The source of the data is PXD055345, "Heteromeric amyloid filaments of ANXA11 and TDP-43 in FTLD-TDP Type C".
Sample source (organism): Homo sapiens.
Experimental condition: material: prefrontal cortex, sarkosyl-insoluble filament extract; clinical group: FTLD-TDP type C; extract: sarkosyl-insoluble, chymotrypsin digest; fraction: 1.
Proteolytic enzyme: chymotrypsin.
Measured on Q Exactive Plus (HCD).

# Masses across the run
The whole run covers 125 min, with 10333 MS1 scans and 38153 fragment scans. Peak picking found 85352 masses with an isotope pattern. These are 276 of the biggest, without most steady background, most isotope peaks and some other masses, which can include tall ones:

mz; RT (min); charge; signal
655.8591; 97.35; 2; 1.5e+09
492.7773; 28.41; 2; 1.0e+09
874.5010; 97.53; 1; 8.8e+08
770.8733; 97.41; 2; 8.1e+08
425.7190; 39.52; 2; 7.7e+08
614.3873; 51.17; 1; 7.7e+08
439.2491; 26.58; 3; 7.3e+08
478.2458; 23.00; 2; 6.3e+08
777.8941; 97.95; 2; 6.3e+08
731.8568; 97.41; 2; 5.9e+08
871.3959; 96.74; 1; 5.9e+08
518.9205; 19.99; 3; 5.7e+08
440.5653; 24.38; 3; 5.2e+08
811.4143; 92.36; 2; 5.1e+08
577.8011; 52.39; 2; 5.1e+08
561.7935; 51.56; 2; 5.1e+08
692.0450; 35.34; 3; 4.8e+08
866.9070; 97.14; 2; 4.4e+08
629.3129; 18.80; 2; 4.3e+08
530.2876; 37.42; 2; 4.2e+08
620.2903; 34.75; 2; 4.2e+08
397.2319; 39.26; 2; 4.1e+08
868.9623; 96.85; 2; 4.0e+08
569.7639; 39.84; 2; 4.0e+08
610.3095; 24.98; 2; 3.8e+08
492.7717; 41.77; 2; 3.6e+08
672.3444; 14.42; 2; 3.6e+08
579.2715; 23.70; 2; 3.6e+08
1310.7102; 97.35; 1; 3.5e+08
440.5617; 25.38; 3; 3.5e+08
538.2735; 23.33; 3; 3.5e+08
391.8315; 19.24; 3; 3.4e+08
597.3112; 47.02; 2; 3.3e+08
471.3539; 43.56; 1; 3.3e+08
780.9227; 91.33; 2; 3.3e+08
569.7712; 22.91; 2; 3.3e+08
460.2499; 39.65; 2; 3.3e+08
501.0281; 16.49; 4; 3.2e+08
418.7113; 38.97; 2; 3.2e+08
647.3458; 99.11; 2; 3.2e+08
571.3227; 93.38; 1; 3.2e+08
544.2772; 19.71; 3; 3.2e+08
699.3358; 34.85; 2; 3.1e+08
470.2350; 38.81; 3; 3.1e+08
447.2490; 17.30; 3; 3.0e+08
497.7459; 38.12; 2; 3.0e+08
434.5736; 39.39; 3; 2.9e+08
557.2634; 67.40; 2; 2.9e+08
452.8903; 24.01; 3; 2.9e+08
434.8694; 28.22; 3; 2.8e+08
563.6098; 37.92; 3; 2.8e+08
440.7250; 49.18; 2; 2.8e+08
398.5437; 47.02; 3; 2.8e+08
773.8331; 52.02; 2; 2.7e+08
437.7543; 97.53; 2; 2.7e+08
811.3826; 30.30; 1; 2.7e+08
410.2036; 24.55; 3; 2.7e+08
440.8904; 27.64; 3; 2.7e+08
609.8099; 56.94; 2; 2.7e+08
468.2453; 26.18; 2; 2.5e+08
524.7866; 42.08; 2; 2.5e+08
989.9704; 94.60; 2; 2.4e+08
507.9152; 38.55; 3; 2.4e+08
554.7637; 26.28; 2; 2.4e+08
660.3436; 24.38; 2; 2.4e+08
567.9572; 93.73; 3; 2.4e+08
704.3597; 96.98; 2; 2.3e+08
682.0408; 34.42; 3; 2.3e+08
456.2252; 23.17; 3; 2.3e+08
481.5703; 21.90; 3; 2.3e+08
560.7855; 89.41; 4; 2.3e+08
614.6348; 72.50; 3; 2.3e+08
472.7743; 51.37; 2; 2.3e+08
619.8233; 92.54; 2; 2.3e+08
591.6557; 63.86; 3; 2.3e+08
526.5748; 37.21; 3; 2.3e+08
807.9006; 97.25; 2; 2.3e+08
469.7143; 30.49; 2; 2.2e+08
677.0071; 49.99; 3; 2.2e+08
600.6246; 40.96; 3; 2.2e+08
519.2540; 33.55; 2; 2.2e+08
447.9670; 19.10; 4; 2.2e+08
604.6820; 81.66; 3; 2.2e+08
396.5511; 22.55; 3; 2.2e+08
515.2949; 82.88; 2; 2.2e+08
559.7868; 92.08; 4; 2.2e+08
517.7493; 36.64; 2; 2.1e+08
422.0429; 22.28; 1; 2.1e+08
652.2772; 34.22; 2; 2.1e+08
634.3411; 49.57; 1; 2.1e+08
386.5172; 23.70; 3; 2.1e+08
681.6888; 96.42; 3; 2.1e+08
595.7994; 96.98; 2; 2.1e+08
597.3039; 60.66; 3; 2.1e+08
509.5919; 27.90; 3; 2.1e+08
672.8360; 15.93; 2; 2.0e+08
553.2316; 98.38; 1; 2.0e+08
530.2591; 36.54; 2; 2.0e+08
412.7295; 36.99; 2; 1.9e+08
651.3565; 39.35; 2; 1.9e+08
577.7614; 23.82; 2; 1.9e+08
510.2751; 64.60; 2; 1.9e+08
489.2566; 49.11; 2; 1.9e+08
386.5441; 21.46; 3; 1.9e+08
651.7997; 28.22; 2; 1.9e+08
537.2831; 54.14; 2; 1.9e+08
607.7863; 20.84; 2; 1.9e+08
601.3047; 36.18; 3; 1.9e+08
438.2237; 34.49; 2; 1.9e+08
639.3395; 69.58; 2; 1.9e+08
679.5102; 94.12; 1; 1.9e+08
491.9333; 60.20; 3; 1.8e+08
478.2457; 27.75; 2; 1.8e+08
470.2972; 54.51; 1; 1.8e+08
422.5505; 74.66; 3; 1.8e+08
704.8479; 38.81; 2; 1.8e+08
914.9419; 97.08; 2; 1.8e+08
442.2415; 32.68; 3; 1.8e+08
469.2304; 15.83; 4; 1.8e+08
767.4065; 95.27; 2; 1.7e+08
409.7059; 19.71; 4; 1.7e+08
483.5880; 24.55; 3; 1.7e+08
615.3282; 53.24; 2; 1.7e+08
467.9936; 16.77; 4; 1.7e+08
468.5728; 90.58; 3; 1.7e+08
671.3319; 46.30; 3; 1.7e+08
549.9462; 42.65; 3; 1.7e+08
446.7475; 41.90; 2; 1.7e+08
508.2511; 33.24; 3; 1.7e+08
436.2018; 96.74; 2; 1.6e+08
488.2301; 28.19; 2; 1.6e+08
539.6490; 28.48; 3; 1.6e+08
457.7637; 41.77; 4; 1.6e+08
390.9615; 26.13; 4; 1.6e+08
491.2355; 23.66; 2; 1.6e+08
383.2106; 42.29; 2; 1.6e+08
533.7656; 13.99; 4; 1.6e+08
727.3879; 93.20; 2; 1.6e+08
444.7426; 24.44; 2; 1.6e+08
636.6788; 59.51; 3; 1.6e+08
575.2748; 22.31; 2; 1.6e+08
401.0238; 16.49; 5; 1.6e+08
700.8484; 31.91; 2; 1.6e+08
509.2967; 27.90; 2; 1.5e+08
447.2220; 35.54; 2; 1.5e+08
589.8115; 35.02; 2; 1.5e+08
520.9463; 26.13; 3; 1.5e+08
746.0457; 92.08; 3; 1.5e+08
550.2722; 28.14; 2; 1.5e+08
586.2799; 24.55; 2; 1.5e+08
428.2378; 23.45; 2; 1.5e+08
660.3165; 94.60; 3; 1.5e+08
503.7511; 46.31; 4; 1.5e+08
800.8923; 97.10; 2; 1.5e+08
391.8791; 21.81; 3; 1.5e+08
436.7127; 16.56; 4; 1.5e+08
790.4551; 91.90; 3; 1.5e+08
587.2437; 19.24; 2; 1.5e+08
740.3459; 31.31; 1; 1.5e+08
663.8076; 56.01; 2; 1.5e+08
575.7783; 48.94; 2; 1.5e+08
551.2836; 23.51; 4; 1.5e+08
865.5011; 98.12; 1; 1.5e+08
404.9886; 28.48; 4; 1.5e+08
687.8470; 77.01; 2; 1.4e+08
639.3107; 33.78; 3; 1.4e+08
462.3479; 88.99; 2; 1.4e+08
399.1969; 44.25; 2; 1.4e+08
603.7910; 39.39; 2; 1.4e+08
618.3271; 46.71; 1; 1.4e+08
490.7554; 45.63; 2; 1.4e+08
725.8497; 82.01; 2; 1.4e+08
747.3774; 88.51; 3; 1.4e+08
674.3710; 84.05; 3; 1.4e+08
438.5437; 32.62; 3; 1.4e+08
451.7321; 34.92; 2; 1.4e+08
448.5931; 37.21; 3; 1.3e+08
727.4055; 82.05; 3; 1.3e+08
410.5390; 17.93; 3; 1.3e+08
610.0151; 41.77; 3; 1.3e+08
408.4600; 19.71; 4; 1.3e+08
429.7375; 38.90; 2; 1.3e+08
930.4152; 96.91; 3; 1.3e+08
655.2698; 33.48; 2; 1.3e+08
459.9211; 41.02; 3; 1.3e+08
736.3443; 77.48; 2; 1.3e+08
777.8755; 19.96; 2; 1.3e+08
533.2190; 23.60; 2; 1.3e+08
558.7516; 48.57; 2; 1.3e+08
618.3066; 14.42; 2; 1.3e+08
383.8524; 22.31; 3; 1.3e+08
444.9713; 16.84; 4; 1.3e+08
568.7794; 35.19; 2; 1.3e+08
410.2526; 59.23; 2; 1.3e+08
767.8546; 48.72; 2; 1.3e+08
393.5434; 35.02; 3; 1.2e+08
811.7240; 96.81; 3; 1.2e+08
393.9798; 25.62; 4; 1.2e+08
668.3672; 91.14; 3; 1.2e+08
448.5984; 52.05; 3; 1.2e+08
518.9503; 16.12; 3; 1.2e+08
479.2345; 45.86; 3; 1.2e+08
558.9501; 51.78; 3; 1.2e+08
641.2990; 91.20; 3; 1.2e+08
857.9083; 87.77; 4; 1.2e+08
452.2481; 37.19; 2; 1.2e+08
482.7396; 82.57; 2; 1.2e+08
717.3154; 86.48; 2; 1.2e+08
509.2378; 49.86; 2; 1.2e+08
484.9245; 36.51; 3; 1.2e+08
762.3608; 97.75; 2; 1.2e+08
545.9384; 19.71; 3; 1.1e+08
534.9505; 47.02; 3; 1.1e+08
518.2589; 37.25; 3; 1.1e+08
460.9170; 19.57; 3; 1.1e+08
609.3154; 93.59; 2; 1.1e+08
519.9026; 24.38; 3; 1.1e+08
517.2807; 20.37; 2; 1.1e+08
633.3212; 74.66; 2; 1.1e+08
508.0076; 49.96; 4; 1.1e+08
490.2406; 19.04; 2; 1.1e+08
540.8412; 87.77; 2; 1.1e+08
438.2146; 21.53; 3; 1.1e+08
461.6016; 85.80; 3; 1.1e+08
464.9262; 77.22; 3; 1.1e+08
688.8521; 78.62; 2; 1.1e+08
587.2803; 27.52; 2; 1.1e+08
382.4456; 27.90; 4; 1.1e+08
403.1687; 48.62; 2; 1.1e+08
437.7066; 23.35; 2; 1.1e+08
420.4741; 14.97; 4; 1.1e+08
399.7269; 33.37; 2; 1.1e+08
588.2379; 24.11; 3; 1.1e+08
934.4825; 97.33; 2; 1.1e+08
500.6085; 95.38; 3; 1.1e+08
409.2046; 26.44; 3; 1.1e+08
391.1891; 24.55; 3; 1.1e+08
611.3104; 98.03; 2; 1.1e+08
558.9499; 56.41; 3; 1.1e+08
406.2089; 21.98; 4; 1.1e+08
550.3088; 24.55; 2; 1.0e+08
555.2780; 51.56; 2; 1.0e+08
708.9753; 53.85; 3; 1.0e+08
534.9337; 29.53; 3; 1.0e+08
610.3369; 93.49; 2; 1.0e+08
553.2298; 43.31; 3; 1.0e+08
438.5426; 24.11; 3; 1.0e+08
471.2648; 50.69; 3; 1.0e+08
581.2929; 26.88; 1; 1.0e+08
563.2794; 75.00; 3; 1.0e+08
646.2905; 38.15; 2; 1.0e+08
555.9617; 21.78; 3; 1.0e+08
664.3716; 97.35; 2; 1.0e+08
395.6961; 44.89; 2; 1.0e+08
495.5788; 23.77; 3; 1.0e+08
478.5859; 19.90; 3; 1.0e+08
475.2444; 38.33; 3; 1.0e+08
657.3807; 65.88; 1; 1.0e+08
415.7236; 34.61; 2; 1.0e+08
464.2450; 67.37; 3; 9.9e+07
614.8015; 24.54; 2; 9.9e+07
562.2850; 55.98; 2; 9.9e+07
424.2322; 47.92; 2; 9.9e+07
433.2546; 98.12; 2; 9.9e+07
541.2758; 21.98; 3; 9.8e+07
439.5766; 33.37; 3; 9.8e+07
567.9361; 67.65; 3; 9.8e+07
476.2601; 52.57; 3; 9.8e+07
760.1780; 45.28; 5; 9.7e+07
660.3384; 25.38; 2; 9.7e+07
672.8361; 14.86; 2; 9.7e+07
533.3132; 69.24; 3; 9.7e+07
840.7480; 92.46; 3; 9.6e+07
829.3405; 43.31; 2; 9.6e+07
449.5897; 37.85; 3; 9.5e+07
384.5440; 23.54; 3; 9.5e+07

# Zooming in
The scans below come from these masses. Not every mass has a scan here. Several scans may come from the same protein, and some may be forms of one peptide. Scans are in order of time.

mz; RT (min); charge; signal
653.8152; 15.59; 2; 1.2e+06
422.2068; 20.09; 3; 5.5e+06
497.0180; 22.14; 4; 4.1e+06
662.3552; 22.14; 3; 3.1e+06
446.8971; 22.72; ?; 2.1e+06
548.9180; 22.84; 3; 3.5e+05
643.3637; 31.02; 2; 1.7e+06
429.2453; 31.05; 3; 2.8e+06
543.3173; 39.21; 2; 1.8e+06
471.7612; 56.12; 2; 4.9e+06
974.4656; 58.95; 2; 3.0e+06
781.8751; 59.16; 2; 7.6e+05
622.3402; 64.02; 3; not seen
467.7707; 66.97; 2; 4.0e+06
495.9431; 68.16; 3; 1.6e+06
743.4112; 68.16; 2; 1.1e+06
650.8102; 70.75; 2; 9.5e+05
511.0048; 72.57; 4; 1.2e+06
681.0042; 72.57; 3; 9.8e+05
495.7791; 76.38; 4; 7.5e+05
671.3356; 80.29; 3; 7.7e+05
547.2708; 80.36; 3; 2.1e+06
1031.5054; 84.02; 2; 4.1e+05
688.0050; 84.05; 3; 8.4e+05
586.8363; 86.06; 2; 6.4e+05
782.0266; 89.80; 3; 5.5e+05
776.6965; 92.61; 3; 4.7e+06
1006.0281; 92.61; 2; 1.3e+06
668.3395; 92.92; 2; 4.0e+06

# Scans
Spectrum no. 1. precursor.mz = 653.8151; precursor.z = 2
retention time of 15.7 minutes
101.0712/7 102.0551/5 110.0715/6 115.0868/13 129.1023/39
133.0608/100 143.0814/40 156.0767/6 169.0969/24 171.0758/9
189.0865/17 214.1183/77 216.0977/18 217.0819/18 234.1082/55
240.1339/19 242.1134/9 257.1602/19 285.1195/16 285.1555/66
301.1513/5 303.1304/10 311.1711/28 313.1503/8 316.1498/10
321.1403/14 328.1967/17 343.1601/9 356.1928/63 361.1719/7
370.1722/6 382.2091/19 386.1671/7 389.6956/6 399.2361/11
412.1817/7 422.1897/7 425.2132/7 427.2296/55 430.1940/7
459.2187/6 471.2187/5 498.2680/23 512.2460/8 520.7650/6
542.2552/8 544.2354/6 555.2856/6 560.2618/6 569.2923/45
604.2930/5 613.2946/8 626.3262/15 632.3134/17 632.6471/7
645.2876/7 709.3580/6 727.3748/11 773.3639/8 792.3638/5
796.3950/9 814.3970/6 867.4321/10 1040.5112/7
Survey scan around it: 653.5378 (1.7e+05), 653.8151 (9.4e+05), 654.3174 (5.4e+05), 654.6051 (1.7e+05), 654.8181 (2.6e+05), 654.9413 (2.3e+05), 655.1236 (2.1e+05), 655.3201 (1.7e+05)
Peptide call: AAAAAAAQTSATSTN [confident]
From: CUGBP Elav-like family member 2 (CELF2, O95319)
Matched peaks:
  133.06 y1
  234.11 y2
  321.14 y3
  422.19 y4
  143.08 b2
  214.12 b3
  285.16 b4
  356.19 b5
  427.23 b6
  498.27 b7
  626.33 b8
  727.37 b9
  814.40 b10
  216.10 y2-H2O
  217.08 y2-NH3
  303.13 y3-H2O
  709.36 b9-H2O
  796.40 b10-H2O
  867.43 b11-H2O
  115.09 a2
  257.16 a4
  328.20 a5
  399.24 a6
  171.08 int TS-H2O
  189.09 int TS
  301.15 int AQT
  361.17 int TSAT
  101.07 Imm-Q

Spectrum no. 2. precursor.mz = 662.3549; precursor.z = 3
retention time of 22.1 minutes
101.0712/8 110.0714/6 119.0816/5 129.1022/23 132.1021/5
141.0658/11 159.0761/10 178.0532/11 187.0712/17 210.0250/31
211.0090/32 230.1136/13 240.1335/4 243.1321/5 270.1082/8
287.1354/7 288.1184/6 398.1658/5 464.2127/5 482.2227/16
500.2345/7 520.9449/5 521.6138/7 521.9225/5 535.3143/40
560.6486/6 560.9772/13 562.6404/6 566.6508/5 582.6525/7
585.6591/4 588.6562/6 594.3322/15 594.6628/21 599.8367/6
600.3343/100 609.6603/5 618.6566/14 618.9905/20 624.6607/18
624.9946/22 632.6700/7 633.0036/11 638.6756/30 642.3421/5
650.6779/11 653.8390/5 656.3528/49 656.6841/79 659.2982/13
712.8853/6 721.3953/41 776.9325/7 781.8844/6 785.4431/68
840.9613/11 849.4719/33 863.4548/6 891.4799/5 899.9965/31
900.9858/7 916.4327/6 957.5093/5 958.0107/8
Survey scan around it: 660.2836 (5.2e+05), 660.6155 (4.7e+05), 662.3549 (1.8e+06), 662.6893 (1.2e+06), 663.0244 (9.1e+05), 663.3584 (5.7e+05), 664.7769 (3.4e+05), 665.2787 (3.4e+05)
Peptide call: ADTQKDKEQRRLQQQL [confident]
From: CUGBP Elav-like family member 2 (CELF2, O95319)
Matched peaks:
  132.10 y1
  535.31 y8(2+)
  599.84 y9(2+)
  721.40 y11(2+)
  785.44 y12(2+)
  849.47 y13(2+)
  566.65 y13(3+)
  900.00 y14(2+)
  600.33 y14(3+)
  957.51 y15(2+)
  638.68 y15(3+)
  187.07 b2
  288.12 b3
  659.30 b6
  916.43 b8
  863.45 b14(2+)
  243.13 y2-NH3
  712.89 y11-NH3(2+)
  776.93 y12-NH3(2+)
  840.96 y13-NH3(2+)
  891.48 y14-NH3(2+)
  270.11 b3-H2O
  398.17 b4-H2O
  159.08 a2
  656.35 prec-H2O(3+)
  656.68 prec-NH3(3+)
  230.11 int TQ
  101.07 Imm-Q
  958.01 y15(2+) iso1

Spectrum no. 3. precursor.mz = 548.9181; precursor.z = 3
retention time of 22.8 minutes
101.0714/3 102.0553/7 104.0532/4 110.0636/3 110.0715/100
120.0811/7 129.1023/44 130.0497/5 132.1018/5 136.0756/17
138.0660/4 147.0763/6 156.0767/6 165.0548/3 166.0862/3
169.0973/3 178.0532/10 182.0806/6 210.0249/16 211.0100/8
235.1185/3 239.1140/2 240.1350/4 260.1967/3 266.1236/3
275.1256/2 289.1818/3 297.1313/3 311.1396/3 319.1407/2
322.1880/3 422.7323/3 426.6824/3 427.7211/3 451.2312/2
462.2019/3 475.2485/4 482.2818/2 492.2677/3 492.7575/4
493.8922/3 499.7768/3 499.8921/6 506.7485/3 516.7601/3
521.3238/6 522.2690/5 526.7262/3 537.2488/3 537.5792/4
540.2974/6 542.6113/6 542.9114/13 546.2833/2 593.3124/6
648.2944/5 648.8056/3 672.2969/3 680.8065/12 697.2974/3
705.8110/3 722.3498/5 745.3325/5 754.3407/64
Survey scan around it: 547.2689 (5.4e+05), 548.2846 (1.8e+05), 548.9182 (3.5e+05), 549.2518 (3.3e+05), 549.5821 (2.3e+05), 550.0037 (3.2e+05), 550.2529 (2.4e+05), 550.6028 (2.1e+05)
Peptide call: HPDRN[Deamidated]SGSAEAAERF [confident]
From: DnaJ homolog subfamily C member 30, mitochondrial (DNAJC30, Q96LL9)
Matched peaks:
  166.09 y1
  322.19 y2
  451.23 y3
  522.27 y4
  593.31 y5
  722.35 y6
  648.29 y12(2+)
  705.81 y13(2+)
  754.34 y14(2+)
  235.12 b2
  311.14 b5(2+)
  426.68 b8(2+)
  462.20 b9(2+)
  526.73 b10(2+)
  697.30 y13-NH3(2+)
  745.33 y14-H2O(2+)
  542.91 prec-H2O(3+)
  102.06 Imm-E
  110.07 Imm-H
  120.08 Imm-F

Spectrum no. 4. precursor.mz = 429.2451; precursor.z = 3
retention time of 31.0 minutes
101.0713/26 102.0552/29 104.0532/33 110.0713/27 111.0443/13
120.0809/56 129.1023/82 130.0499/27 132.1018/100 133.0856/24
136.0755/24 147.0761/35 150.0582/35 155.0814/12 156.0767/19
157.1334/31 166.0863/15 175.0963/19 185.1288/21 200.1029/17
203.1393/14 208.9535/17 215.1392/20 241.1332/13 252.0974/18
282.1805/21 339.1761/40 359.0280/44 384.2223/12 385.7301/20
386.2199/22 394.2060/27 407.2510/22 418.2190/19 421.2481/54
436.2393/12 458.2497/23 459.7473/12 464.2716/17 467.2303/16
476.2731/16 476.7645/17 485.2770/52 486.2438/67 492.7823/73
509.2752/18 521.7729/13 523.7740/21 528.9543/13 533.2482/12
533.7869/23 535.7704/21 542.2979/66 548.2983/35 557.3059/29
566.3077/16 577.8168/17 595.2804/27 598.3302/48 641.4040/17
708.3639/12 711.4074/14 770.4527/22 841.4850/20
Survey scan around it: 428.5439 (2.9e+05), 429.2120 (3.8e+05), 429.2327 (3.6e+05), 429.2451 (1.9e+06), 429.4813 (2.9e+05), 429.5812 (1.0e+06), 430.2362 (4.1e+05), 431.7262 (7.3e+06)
Peptide call: TRKAALEAQNAL [confident]
From: CUGBP Elav-like family member 2 (CELF2, O95319) (or a close relative)
Matched peaks:
  132.10 y1
  203.14 y2
  641.40 b6
  770.45 b7
  385.73 b7(2+)
  841.49 b8
  421.25 b8(2+)
  485.28 b9(2+)
  542.30 b10(2+)
  577.82 b11(2+)
  185.13 y2-H2O
  476.27 b9-H2O(2+)
  476.76 b9-NH3(2+)
  533.79 b10-NH3(2+)
  101.07 Imm-Q
  102.06 Imm-E

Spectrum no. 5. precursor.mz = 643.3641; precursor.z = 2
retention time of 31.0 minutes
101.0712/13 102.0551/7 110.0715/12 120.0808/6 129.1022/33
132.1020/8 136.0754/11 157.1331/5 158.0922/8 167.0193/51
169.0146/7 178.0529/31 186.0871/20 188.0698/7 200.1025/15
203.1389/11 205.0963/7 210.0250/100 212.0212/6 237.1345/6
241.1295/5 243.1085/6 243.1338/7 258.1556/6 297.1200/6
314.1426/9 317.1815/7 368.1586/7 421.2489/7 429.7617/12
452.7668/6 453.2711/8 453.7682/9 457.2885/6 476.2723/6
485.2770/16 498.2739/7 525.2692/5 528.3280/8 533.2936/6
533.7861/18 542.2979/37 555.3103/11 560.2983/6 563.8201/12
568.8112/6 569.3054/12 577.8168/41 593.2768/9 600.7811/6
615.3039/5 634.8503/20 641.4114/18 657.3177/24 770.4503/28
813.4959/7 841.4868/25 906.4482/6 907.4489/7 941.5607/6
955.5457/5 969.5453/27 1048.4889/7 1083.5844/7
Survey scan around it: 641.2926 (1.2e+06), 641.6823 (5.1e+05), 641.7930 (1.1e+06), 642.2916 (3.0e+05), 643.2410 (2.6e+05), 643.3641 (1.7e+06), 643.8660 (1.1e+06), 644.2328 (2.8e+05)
Same neutral mass as scan 4, in a different charge state and at about the same time. Shared peaks include scan 4's b7, b8, b8(2+), b9(2+), b10(2+), b11(2+), y1 and y2.
Peptide call: TRKAALEAQNAL [confident]
From: CUGBP Elav-like family member 2 (CELF2, O95319) (or a close relative)
Matched peaks:
  132.10 y1
  203.14 y2
  317.18 y3
  258.16 b2
  457.29 b4
  528.33 b5
  641.41 b6
  770.45 b7
  841.49 b8
  421.25 b8(2+)
  969.55 b9
  485.28 b9(2+)
  1083.58 b10
  542.30 b10(2+)
  577.82 b11(2+)
  241.13 b2-NH3
  476.27 b9-H2O(2+)
  533.29 b10-H2O(2+)
  533.79 b10-NH3(2+)
  568.81 b11-H2O(2+)
  569.31 b11-NH3(2+)
  813.50 a8
  634.85 prec-NH3(2+)
  101.07 Imm-Q
  102.06 Imm-E

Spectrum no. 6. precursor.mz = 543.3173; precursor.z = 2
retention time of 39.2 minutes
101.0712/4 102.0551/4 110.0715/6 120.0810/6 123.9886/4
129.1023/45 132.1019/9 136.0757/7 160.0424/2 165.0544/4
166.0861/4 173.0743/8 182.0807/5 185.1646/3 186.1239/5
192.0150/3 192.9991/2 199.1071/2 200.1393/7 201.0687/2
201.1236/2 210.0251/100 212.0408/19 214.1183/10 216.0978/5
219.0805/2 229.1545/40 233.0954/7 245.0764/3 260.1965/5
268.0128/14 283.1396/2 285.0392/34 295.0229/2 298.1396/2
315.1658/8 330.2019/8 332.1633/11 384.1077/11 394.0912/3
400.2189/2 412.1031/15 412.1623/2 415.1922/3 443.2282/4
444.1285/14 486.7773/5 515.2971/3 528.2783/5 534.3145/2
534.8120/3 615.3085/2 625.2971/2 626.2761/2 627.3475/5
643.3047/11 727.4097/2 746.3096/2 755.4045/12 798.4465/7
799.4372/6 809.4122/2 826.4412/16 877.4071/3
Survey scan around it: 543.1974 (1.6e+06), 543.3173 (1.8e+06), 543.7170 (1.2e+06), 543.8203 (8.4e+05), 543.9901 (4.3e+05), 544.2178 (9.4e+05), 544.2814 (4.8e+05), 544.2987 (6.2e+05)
Peptide call: RLEEVQAKL [probable]
From: N-acetylgalactosamine kinase (GALK2, Q01415)
Matched peaks:
  132.10 y1
  260.20 y2
  528.28 b4
  627.35 b5
  755.40 b6
  826.44 b7
  809.41 b7-NH3
  727.41 a6
  798.45 a7
  534.31 prec-H2O(2+)
  101.07 Imm-Q
  102.06 Imm-E

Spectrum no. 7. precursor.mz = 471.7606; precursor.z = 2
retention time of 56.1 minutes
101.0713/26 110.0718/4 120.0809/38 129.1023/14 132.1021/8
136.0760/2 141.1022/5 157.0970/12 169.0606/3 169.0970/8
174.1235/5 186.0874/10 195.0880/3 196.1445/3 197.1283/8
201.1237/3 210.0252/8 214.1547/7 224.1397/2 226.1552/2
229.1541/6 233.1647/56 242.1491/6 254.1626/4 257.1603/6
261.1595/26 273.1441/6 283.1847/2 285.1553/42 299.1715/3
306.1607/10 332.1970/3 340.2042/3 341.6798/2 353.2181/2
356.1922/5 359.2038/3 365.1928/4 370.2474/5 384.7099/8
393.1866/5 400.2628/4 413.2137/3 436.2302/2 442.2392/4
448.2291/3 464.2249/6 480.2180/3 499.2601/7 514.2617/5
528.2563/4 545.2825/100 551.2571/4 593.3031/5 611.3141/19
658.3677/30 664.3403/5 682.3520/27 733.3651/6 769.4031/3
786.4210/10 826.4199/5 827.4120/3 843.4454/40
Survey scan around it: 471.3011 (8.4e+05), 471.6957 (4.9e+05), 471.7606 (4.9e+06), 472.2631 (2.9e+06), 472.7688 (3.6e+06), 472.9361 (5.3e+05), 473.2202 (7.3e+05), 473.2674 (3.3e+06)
Peptide call: VGQIPRSW [confident]
From: CUGBP Elav-like family member 2 (CELF2, O95319)
Matched peaks:
  448.23 y3
  545.28 y4
  273.14 y4(2+)
  658.37 y5
  786.42 y6
  843.45 y7
  157.10 b2
  285.16 b3
  528.26 y4-NH3
  769.40 y6-NH3
  384.71 y6-H2O(2+)
  826.42 y7-NH3
  129.10 a2
  257.16 a3
  186.09 int GQ
  214.15 int QI-CO
  242.15 int QI
  254.16 int PR
  299.17 int GQI
  101.07 Imm-Q

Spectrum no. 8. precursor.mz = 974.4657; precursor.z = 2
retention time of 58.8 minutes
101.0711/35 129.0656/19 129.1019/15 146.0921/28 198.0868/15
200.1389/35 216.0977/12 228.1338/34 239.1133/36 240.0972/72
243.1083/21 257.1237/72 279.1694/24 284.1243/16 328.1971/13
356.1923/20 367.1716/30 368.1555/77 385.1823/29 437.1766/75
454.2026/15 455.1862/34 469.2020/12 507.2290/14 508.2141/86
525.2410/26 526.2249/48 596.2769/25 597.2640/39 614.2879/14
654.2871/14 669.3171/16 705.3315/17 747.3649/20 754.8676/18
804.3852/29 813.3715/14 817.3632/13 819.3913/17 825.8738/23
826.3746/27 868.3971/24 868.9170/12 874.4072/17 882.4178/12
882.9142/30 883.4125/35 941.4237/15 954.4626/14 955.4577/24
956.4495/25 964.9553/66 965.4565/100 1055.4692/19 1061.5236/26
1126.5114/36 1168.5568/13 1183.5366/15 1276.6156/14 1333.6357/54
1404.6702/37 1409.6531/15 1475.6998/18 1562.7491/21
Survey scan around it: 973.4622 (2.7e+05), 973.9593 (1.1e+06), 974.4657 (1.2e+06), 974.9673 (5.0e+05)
Peptide call: QQQSAAGSQKEGPEGANLF isolated at M+1 [confident]
From: CUGBP Elav-like family member 2 (CELF2, O95319)
Matched peaks:
  279.17 y2
  747.36 y7
  804.39 y8
  1061.52 y10
  1276.62 y12
  1333.64 y13
  1404.67 y14
  1475.70 y15
  1562.75 y16
  257.12 b2
  385.18 b3
  614.29 b6
  239.11 b2-H2O
  240.10 b2-NH3
  367.17 b3-H2O
  368.16 b3-NH3
  454.20 b4-H2O
  455.19 b4-NH3
  525.24 b5-H2O
  526.22 b5-NH3
  596.28 b6-H2O
  597.26 b6-NH3
  654.29 b7-NH3
  1126.51 b11-NH3
  1183.54 b12-NH3
  825.87 b17-H2O(2+)
  826.37 b17-NH3(2+)
  882.42 b18-H2O(2+)
  882.91 b18-NH3(2+)
  101.07 a1
  964.96 prec-H2O(2+)
  965.46 prec-NH3(2+)
  129.07 int AG
  198.09 int QS-H2O
  200.14 int NL-CO
  216.10 int QS
  228.13 int NL
  243.11 int GAN
  284.12 int EGP
  356.19 int GANL
  469.20 int PEGAN
  883.41 b18-NH3(2+) iso1

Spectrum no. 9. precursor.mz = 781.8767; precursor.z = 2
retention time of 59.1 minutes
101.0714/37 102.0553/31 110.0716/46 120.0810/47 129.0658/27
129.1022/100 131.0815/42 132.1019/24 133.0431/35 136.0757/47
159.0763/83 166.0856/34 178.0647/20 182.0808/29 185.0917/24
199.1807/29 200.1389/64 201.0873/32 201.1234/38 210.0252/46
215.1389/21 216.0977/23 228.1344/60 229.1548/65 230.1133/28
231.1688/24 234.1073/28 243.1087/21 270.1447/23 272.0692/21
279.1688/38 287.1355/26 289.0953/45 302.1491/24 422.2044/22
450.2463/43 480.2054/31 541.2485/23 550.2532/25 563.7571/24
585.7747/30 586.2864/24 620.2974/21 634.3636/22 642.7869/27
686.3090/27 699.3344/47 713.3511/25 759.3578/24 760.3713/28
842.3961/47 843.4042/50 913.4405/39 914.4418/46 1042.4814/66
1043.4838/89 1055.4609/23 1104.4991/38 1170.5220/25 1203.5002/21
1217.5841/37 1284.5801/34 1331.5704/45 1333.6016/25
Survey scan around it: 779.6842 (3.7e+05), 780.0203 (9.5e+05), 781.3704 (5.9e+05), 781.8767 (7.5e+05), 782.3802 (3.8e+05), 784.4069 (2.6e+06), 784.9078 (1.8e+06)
Peptide call: SAAGSQKEGPEGANLF [confident]
From: CUGBP Elav-like family member 2 (CELF2, O95319)
Matched peaks:
  166.09 y1
  279.17 y2
  159.08 b2
  230.11 b3
  287.14 b4
  759.36 b8
  913.44 b10
  1042.48 b11
  550.25 b12(2+)
  1170.52 b13
  585.77 b13(2+)
  1284.58 b14
  642.79 b14(2+)
  699.33 b15(2+)
  586.29 y11-H2O(2+)
  541.25 b12-H2O(2+)
  131.08 a2
  216.10 int AGS
  243.11 int GAN
  101.07 Imm-Q
  102.06 Imm-E
  120.08 Imm-F
  914.44 b10 iso1

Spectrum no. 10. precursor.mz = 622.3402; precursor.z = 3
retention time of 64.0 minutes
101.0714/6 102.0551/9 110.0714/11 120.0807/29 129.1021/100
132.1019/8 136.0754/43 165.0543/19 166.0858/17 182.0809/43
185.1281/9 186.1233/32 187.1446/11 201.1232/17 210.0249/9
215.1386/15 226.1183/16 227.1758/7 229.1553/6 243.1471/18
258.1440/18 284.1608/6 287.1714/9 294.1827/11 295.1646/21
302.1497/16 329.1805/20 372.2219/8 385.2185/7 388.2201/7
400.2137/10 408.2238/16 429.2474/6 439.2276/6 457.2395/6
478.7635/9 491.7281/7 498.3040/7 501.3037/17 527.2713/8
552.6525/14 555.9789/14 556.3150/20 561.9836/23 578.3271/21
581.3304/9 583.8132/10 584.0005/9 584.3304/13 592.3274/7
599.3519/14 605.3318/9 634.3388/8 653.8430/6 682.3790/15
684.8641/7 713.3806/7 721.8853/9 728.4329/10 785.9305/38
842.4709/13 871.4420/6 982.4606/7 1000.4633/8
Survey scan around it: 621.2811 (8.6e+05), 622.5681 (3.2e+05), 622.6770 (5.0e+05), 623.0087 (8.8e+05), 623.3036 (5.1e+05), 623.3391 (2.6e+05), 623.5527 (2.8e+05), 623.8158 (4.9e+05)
Peptide call: DIRLTKDNNLTTGKIY [confident]
From: CTP synthase 1 (CTPS1, P17812)
Matched peaks:
  182.08 y1
  295.16 y2
  581.33 y5
  682.38 y6
  584.00 y15(3+)
  385.22 b3
  498.30 b4
  599.35 b5
  842.47 b7
  478.76 b8(2+)
  592.33 b10(2+)
  721.89 b13(2+)
  785.93 b14(2+)
  527.27 b9-NH3(2+)
  583.81 b10-NH3(2+)
  634.34 b11-NH3(2+)
  684.86 b12-NH3(2+)
  713.38 b13-NH3(2+)
  201.12 a2
  287.17 int TGK
  329.18 int NLT
  388.22 int TTGK
  136.08 Imm-Y
  584.33 y15(3+) iso1

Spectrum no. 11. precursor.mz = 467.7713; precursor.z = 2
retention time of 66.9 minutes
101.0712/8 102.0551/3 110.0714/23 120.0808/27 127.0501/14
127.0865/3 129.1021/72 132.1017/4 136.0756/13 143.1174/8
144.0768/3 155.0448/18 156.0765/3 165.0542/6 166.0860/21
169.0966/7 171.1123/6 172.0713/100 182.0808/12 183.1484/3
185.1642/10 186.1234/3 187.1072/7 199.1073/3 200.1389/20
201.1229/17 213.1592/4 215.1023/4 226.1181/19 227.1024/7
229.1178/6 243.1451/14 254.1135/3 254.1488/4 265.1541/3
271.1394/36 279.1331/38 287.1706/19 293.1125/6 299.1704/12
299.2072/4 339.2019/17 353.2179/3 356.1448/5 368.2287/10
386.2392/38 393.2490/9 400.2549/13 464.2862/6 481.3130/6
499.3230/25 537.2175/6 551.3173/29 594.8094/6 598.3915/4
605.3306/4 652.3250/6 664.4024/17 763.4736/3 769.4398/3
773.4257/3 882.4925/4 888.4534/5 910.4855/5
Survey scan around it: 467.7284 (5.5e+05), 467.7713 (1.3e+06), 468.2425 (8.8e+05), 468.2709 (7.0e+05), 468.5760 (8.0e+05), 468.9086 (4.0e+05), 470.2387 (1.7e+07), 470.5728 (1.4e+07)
Peptide call: GNVISAKVF [confident]
From: CUGBP Elav-like family member 2 (CELF2, O95319)
Matched peaks:
  166.09 y1
  265.15 y2
  393.25 y3
  464.29 y4
  551.32 y5
  664.40 y6
  763.47 y7
  172.07 b2
  271.14 b3
  155.04 b2-NH3
  254.11 b3-NH3
  144.08 a2
  243.15 a3
  287.17 int SAK
  299.21 int AKV
  386.24 int SAKV
  400.25 int ISAK
  120.08 Imm-F

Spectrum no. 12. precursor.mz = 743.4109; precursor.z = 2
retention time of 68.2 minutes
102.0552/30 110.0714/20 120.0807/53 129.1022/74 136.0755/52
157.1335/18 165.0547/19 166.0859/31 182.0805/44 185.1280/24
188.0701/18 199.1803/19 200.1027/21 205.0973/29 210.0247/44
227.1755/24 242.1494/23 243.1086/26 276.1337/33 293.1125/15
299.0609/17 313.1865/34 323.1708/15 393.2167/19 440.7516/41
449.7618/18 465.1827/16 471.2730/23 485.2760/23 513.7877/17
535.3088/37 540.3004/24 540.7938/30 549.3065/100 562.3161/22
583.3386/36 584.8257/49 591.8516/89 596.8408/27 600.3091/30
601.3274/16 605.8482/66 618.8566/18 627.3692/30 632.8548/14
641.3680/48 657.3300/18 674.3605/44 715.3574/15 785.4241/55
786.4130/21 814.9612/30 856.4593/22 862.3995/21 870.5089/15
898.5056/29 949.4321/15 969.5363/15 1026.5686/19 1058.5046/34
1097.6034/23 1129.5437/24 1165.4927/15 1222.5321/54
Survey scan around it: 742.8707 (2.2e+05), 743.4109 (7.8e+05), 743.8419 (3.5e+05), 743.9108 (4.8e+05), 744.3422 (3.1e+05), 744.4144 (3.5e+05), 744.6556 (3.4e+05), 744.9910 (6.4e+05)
Peptide call: GVRGTEGKIQAIAW [confident]
From: CTP synthase 1 (CTPS1, P17812)
Matched peaks:
  205.10 y1
  276.13 y2
  600.31 b6
  657.33 b7
  785.42 b8
  393.22 b8(2+)
  898.51 b9
  449.76 b9(2+)
  1026.57 b10
  513.79 b10(2+)
  1097.60 b11
  549.31 b11(2+)
  605.85 b12(2+)
  641.37 b13(2+)
  440.75 b9-H2O(2+)
  540.30 b11-H2O(2+)
  540.79 b11-NH3(2+)
  596.84 b12-H2O(2+)
  632.85 b13-NH3(2+)
  129.10 a2
  870.51 a9
  313.19 int IQA
  102.06 Imm-E

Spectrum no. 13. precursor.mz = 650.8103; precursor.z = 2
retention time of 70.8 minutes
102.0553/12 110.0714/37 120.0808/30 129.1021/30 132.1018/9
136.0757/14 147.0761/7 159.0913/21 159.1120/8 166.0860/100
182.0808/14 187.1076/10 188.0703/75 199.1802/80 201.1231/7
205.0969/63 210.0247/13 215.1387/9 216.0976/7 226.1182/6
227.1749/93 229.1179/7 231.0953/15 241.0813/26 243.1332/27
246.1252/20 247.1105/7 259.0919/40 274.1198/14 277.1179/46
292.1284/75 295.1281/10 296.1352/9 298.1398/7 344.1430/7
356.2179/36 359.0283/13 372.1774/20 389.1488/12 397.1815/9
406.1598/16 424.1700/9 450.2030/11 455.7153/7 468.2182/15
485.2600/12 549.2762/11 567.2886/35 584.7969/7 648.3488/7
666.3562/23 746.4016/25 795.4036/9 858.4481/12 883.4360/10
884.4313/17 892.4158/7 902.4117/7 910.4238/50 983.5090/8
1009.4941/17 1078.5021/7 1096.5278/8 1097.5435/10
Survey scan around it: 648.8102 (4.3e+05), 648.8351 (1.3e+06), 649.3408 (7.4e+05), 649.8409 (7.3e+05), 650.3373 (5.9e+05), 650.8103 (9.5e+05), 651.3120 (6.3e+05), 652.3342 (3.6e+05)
Peptide call: TGHTAVVEDVSW [confident]
From: Histone-binding protein RBBP4 (RBBP4, Q09028)
Matched peaks:
  205.10 y1
  292.13 y2
  296.14 b3
  397.18 b4
  468.22 b5
  567.29 b6
  666.36 b7
  795.40 b8
  910.42 b9
  455.72 b9(2+)
  1009.49 b10
  1096.53 b11
  274.12 y2-H2O
  549.28 b6-H2O
  648.35 b7-H2O
  892.42 b9-H2O
  344.14 int VED
  102.06 Imm-E
  110.07 Imm-H
  159.09 Imm-W

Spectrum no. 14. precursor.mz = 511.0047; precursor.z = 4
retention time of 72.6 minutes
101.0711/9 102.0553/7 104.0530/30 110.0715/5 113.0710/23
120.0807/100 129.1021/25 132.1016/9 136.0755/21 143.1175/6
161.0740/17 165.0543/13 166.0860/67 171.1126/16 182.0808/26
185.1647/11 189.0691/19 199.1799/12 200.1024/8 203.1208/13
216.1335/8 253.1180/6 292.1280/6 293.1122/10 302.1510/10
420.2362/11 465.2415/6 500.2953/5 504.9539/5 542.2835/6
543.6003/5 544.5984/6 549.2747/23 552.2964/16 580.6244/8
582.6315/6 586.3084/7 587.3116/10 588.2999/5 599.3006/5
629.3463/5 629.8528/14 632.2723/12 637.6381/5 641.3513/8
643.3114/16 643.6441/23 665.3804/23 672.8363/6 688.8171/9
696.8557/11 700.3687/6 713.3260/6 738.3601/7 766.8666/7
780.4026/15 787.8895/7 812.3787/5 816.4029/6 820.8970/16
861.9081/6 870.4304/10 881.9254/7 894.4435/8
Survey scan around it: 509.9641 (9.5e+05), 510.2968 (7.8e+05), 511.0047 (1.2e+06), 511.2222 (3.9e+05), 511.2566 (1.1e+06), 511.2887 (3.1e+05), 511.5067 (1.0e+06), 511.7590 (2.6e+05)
Peptide call: IGMVSKKC[Carbamidomethyl]NENDIRVMF [confident]
From: CUGBP Elav-like family member 2 (CELF2, O95319)
Matched peaks:
  166.09 y1
  552.30 y4
  665.38 y5
  780.40 y6
  894.44 y7
  713.33 y11(2+)
  820.90 y13(2+)
  870.43 y14(2+)
  580.62 y14(3+)
  643.31 y16(3+)
  171.11 b2
  302.15 b3
  688.82 b12(2+)
  549.27 b14(3+)
  812.38 y13-NH3(2+)
  861.91 y14-NH3(2+)
  143.12 a2
  161.07 int GM-CO
  189.07 int GM
  216.13 int SK
  102.06 Imm-E
  104.05 Imm-M
  120.08 Imm-F
  643.64 y16(3+) iso1

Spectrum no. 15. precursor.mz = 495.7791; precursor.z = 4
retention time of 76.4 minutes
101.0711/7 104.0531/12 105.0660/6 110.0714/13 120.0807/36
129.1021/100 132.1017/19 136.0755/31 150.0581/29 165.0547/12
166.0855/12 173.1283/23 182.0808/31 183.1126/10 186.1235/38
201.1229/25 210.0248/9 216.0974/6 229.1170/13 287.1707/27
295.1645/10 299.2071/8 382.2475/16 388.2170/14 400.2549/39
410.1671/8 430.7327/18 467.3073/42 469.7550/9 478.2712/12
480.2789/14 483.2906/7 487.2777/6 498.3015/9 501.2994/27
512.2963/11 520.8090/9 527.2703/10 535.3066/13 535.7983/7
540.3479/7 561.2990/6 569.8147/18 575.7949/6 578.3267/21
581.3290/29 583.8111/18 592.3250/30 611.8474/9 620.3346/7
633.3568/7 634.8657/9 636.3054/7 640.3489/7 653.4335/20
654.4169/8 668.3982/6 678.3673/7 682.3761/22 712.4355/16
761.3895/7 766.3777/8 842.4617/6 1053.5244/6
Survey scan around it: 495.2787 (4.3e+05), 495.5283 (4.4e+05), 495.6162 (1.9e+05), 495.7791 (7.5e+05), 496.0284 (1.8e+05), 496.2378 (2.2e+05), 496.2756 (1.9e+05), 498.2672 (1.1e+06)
Peptide call: LDIRLTKDNNLTTGKIY isolated at M+2 [confident]
From: CTP synthase 1 (CTPS1, P17812)
Matched peaks:
  182.08 y1
  295.16 y2
  480.28 y4
  581.33 y5
  682.38 y6
  229.12 b2
  498.30 b4
  712.44 b6
  535.31 b9(2+)
  592.33 b10(2+)
  842.46 b15(2+)
  583.81 b10-NH3(2+)
  640.35 b11-NH3(2+)
  201.12 a2
  287.17 int TGK
  299.21 int GKI
  388.22 int TTGK
  400.25 int TGKI
  136.08 Imm-Y

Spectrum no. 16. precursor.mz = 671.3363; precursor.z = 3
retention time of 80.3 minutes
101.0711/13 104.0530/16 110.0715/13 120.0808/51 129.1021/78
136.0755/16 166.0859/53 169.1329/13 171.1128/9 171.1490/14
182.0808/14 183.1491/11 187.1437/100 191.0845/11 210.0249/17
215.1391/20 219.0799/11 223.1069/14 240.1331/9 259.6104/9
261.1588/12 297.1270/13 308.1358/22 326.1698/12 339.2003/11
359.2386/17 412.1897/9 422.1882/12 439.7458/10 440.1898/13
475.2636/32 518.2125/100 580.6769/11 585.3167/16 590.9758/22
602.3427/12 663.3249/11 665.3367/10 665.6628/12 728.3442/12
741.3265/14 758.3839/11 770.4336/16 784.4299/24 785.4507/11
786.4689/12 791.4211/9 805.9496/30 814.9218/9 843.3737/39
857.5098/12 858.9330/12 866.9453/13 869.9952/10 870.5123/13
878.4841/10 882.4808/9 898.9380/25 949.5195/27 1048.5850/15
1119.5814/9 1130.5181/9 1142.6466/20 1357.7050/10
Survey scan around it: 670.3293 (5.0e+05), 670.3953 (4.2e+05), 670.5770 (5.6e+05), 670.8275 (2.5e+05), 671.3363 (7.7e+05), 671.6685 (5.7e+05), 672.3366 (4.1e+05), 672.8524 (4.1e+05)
Peptide call: RC[Carbamidomethyl]SNPLDTSVKEKISMF [confident]
From: CTP synthase 1 (CTPS1, P17812)
Matched peaks:
  166.09 y1
  297.13 y2
  882.48 y7
  585.32 y10(2+)
  518.21 b4
  259.61 b4(2+)
  308.14 b5(2+)
  728.34 b6
  843.37 b7
  422.19 b7(2+)
  1130.52 b10
  758.38 b13(2+)
  814.92 b14(2+)
  665.34 prec-H2O(3+)
  665.66 prec-NH3(3+)
  326.17 int PLD
  104.05 Imm-M
  120.08 Imm-F

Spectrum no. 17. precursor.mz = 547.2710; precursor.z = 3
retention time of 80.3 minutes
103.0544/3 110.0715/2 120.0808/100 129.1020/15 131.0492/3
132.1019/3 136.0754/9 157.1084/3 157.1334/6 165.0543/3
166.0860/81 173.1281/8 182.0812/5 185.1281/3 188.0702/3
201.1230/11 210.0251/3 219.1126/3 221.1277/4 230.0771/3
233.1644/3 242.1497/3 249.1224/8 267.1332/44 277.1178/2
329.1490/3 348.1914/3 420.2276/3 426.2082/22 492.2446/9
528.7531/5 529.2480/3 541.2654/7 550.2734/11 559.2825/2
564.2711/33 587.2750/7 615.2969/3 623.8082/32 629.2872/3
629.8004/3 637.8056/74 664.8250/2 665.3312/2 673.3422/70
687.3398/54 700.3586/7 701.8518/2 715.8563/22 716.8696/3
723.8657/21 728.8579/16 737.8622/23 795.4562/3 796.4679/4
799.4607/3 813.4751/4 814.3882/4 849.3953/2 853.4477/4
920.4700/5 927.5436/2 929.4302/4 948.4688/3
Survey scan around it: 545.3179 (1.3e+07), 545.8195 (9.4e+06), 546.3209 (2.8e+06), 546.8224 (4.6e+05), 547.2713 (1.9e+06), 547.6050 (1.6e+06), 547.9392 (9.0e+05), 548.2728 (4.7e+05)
Peptide call: RGPDGLSRGC[Carbamidomethyl]AFVTF [confident]
From: CUGBP Elav-like family member 2 (CELF2, O95319) (or a close relative)
Matched peaks:
  166.09 y1
  267.13 y2
  426.21 b4
  420.23 b8(2+)
  528.75 b10(2+)
  564.27 b11(2+)
  637.81 b12(2+)
  687.34 b13(2+)
  737.86 b14(2+)
  249.12 y2-H2O
  348.19 y3-H2O
  665.33 b7-H2O
  629.29 b12-NH3(2+)
  728.86 b14-H2O(2+)
  541.27 prec-H2O(3+)
  173.13 int LS-CO
  201.12 int LS
  219.11 int AF
  120.08 Imm-F

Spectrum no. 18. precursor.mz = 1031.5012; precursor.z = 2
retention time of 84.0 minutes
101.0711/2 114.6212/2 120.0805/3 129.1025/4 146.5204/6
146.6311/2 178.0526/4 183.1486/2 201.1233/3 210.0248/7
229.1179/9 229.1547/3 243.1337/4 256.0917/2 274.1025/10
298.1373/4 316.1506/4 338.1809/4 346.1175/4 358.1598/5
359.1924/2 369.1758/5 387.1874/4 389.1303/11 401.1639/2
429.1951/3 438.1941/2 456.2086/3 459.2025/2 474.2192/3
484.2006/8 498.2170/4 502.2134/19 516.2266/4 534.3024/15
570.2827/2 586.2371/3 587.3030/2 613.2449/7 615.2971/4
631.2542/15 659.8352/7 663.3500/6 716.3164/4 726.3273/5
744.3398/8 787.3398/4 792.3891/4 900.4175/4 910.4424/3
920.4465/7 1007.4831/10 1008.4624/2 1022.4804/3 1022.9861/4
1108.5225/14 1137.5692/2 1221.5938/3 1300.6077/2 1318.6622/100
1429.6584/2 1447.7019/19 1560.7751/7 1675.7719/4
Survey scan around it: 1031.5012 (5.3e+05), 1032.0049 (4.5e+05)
Peptide call: IDSADLEPITSQEEPVRY [confident]
From: CTP synthase 1 (CTPS1, P17812)
Matched peaks:
  338.18 y2
  534.30 y4
  663.35 y5
  792.39 y6
  920.45 y7
  1007.48 y8
  1108.52 y9
  1318.66 y11
  659.84 y11(2+)
  1447.70 y12
  1560.78 y13
  229.12 b2
  316.15 b3
  387.19 b4
  502.21 b5
  615.30 b6
  744.34 b7
  298.14 b3-H2O
  369.18 b4-H2O
  484.20 b5-H2O
  726.33 b7-H2O
  201.12 a2
  359.19 a4
  474.22 a5
  587.30 a6
  1022.99 prec-NH3(2+)
  243.13 int LE
  256.09 int DSA-H2O
  274.10 int DSA
  358.16 int DLE
  389.13 int DSAD
  429.20 int ADLE
  101.07 Imm-Q

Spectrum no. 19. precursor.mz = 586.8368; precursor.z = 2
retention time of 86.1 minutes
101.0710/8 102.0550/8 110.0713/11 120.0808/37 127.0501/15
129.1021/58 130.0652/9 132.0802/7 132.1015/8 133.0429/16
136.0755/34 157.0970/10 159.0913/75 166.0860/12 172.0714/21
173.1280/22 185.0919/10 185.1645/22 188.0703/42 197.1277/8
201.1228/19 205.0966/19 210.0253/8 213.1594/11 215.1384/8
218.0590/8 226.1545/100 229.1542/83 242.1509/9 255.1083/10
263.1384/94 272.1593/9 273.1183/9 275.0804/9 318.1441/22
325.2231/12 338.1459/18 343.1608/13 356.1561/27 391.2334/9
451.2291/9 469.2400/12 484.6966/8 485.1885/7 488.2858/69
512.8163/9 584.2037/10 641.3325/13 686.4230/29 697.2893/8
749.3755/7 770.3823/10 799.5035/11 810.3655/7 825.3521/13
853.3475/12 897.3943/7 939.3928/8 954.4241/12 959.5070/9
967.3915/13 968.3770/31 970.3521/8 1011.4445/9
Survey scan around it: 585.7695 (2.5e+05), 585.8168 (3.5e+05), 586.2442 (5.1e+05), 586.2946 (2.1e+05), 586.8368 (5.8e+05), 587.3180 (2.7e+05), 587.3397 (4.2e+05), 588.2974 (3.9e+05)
Peptide call: GNTTIVVPKPF [confident]
From: UDP-N-acetylglucosamine--dolichyl-phosphate N-acetylglucosaminephosphotransferase (DPAGT1, Q9H3H5)
Matched peaks:
  166.09 y1
  263.14 y2
  391.23 y3
  488.29 y4
  686.42 y6
  799.50 y7
  172.07 b2
  273.12 b3
  255.11 b3-H2O
  356.16 b4-H2O
  469.24 b5-H2O
  325.22 int VPK
  120.08 Imm-F

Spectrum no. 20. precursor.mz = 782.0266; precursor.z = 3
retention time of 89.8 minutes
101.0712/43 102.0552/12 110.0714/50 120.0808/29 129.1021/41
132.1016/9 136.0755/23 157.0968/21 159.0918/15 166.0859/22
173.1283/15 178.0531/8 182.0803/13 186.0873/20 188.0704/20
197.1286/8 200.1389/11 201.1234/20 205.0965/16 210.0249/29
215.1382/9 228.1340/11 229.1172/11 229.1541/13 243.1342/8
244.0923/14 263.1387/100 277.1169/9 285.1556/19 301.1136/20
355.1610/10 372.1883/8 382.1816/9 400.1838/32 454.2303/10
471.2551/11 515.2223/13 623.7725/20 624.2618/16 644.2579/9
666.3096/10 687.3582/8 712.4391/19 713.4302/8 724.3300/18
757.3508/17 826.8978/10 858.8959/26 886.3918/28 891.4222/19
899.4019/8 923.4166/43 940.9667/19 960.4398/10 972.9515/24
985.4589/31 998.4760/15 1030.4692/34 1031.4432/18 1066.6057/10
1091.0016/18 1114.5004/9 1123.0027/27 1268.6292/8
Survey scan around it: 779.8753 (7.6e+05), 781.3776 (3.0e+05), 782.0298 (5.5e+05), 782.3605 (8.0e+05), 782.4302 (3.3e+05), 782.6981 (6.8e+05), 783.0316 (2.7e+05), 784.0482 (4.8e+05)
Peptide call: VGQDVEGERM[Oxidation]EIVELEDHPF [confident]
From: CTP synthase 1 (CTPS1, P17812)
Matched peaks:
  166.09 y1
  263.14 y2
  515.22 y4
  757.35 y6
  886.39 y7
  985.46 y8
  858.90 y14(2+)
  923.42 y15(2+)
  1030.47 y17(2+)
  1123.00 y19(2+)
  157.10 b2
  285.16 b3
  400.18 b4
  623.77 b11(2+)
  972.95 b17(2+)
  826.90 y14-CH4SO(2+)
  891.42 y15-CH4SO(2+)
  1091.00 y19-CH4SO(2+)
  1114.50 y19-NH3(2+)
  129.10 a2
  372.19 a4
  186.09 int GQ
  201.12 int VE-CO
  215.14 int EI-CO
  229.12 int VE
  243.13 int EI
  244.09 int QD
  301.11 int GQD
  101.07 Imm-Q
  102.06 Imm-E
  110.07 Imm-H
  120.08 Imm-F

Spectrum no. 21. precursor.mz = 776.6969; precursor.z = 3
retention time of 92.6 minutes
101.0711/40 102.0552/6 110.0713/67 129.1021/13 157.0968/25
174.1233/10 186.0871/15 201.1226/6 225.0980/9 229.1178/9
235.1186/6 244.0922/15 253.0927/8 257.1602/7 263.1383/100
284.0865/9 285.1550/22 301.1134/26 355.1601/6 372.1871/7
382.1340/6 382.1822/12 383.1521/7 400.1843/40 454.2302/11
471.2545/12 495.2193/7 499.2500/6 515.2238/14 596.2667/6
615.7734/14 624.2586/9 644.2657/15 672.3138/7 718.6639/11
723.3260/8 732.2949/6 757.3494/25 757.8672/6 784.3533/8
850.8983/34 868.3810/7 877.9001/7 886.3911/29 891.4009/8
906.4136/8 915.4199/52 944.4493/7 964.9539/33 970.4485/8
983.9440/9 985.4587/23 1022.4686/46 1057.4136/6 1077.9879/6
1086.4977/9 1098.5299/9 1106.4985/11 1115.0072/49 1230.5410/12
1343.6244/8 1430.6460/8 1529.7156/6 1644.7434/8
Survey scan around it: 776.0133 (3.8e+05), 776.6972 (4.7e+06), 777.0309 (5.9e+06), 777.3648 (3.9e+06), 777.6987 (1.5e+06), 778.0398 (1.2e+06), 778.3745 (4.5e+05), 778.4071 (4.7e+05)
Compared with scan 20, the neutral mass is about 15.99 Da lighter. Recurring here: scan 20's b2, b3, b4, y2, y4, y6, y7 and y8. Moved by the same mass, divided by the ion's charge: scan 20's b11(2+) to 615.77, b17(2+) to 964.95, y14(2+) to 850.90, y15(2+) to 915.42, y17(2+) to 1022.47.
Peptide call: VGQDVEGERMEIVELEDHPF [confident]
From: CTP synthase 1 (CTPS1, P17812)
Matched peaks:
  263.14 y2
  515.22 y4
  644.27 y5
  757.35 y6
  886.39 y7
  985.46 y8
  757.87 y12(2+)
  850.90 y14(2+)
  915.42 y15(2+)
  1022.47 y17(2+)
  1086.50 y18(2+)
  1115.01 y19(2+)
  157.10 b2
  285.16 b3
  400.18 b4
  499.25 b5
  970.45 b9
  1230.54 b11
  615.77 b11(2+)
  1343.62 b12
  672.31 b12(2+)
  964.95 b17(2+)
  868.38 y7-H2O
  906.41 y15-H2O(2+)
  1077.99 y18-NH3(2+)
  1106.50 y19-NH3(2+)
  383.15 b4-NH3
  129.10 a2
  257.16 a3
  372.19 a4
  471.25 a5
  186.09 int GQ
  201.12 int VE-CO
  225.10 int DH-CO
  229.12 int VE
  235.12 int HP
  244.09 int QD
  253.09 int DH
  301.11 int GQD
  382.13 int EDH
  495.22 int LEDH
  101.07 Imm-Q
  102.06 Imm-E
  110.07 Imm-H

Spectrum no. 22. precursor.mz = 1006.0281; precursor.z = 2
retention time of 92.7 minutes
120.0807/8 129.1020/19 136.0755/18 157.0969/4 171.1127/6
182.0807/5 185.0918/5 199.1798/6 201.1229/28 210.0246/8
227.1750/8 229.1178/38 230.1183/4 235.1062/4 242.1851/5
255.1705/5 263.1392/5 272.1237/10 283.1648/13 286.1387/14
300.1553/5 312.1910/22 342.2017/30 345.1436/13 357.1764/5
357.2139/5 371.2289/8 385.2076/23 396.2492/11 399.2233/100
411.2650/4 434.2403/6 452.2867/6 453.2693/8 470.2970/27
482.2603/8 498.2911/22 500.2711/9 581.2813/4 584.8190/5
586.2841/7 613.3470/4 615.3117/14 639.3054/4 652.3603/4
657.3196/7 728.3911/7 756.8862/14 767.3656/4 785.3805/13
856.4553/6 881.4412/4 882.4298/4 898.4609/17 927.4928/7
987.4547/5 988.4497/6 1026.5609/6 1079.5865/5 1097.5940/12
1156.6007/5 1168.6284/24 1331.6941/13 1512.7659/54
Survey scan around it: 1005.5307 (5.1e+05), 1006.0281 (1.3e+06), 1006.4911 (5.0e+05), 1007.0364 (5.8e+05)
Peptide call: DLLGVPSTATQAQIKAAYY isolated at M+1 [confident]
From: DnaJ homolog subfamily C member 30, mitochondrial (DNAJC30, Q96LL9)
Matched peaks:
  182.08 y1
  345.14 y2
  615.31 y5
  728.39 y6
  856.46 y7
  927.49 y8
  1156.60 y10
  1512.77 y14
  756.89 y14(2+)
  229.12 b2
  342.20 b3
  399.22 b4
  498.29 b5
  201.12 a2
  371.23 a4
  470.30 a5
  129.10 int GV-CO
  157.10 int GV
  171.11 int LG
  185.09 int PS
  199.18 int LL-CO
  227.18 int LL
  235.11 int AY
  242.19 int IK
  286.14 int PST
  357.18 int PSTA
  385.21 int VPST
  434.24 int KAAY
  586.28 int PSTATQ
  136.08 Imm-Y

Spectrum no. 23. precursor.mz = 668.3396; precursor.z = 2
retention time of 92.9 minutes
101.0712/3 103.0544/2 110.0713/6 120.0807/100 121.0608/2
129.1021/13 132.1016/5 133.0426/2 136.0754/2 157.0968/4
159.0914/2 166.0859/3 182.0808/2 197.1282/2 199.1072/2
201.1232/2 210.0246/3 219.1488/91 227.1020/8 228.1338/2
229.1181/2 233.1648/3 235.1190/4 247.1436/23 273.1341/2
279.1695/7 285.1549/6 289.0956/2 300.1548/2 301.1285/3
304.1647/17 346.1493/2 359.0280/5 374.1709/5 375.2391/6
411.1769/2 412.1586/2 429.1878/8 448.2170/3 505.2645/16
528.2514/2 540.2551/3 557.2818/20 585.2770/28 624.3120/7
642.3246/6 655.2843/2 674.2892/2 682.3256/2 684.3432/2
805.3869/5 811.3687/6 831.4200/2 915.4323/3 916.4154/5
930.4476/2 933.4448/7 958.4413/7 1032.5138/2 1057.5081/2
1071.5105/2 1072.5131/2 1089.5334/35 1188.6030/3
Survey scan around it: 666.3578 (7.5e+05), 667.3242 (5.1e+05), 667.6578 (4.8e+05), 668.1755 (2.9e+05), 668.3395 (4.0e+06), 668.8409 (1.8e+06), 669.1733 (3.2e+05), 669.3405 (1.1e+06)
Peptide call: FVGVQYHPEFL [confident]
From: CTP synthase 1 (CTPS1, P17812)
Matched peaks:
  132.10 y1
  279.17 y2
  505.26 y4
  642.32 y5
  805.39 y6
  933.44 y7
  1032.51 y8
  1089.53 y9
  1188.60 y10
  247.14 b2
  304.16 b3
  831.42 b7
  1057.51 b9
  624.31 y5-H2O
  915.43 y7-H2O
  916.42 y7-NH3
  1072.51 y9-NH3
  219.15 a2
  129.10 int VG-CO
  157.10 int VG
  199.11 int PE-CO
  227.10 int PE
  228.13 int VQ
  235.12 int HP
  273.13 int YH-CO
  285.15 int GVQ
  301.13 int YH
  374.17 int PEF
  429.19 int QYH
  448.22 int GVQY
  528.25 int VQYH
  101.07 Imm-Q
  110.07 Imm-H
  120.08 Imm-F
  136.08 Imm-Y

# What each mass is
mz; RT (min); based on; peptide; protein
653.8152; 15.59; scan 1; AAAAAAAQTSATSTN; CELF2
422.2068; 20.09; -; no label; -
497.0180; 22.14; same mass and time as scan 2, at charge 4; ADTQKDKEQRRLQQQL; CELF2
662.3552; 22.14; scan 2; ADTQKDKEQRRLQQQL; CELF2
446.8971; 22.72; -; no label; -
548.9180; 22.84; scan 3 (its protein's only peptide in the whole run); HPDRN[Deamidated]SGSAEAAERF; DNAJC30 (rests on one peptide)
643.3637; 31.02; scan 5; TRKAALEAQNAL; CELF2 (or a close relative)
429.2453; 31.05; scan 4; TRKAALEAQNAL; CELF2 (or a close relative)
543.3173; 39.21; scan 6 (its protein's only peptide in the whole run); RLEEVQAKL; GALK2 (rests on one peptide)
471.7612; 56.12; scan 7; VGQIPRSW; CELF2
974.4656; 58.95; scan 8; QQQSAAGSQKEGPEGANLF isolated at M+1; CELF2
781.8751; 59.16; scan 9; SAAGSQKEGPEGANLF; CELF2
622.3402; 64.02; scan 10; DIRLTKDNNLTTGKIY; CTPS1
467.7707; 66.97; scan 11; GNVISAKVF; CELF2
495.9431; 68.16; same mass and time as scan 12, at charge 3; GVRGTEGKIQAIAW; CTPS1
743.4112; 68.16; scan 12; GVRGTEGKIQAIAW; CTPS1
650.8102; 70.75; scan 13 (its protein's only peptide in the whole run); TGHTAVVEDVSW; RBBP4 (rests on one peptide)
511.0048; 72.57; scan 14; IGMVSKKC[Carbamidomethyl]NENDIRVMF; CELF2
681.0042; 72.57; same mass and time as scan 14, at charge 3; IGMVSKKC[Carbamidomethyl]NENDIRVMF; CELF2
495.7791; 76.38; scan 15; LDIRLTKDNNLTTGKIY isolated at M+2; CTPS1
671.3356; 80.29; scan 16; RC[Carbamidomethyl]SNPLDTSVKEKISMF; CTPS1
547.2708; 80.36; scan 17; RGPDGLSRGC[Carbamidomethyl]AFVTF; CELF2 (or a close relative)
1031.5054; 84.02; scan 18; IDSADLEPITSQEEPVRY; CTPS1
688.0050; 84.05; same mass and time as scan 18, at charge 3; IDSADLEPITSQEEPVRY; CTPS1
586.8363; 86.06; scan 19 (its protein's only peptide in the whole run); GNTTIVVPKPF; DPAGT1 (rests on one peptide)
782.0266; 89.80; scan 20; VGQDVEGERM[Oxidation]EIVELEDHPF; CTPS1
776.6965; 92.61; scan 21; VGQDVEGERMEIVELEDHPF; CTPS1
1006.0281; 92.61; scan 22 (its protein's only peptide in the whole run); DLLGVPSTATQAQIKAAYY isolated at M+1; DNAJC30 (rests on one peptide)
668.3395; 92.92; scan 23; FVGVQYHPEFL; CTPS1

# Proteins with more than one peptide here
- Scans 1, 2, 4, 5, 7, 8, 9, 11, 14 and 17: 9 peptides of CUGBP Elav-like family member 2 (CELF2, O95319). These scans cover residues 44-51, 92-103, 136-152, 165-179, 210-225, 287-301, 408-426 and 447-455 of its 508 residues. 2 of the peptides could also come from a close relative.
- Scans 3 and 22: 2 peptides of DnaJ homolog subfamily C member 30, mitochondrial (DNAJC30, Q96LL9). These scans cover residues 52-70 and 77-91 of its 226 residues.
- Scans 10, 12, 15, 16, 18, 20, 21 and 23: 7 peptides of CTP synthase 1 (CTPS1, P17812). These scans cover residues 78-94, 217-233, 337-354, 374-387 and 500-530 of its 591 residues.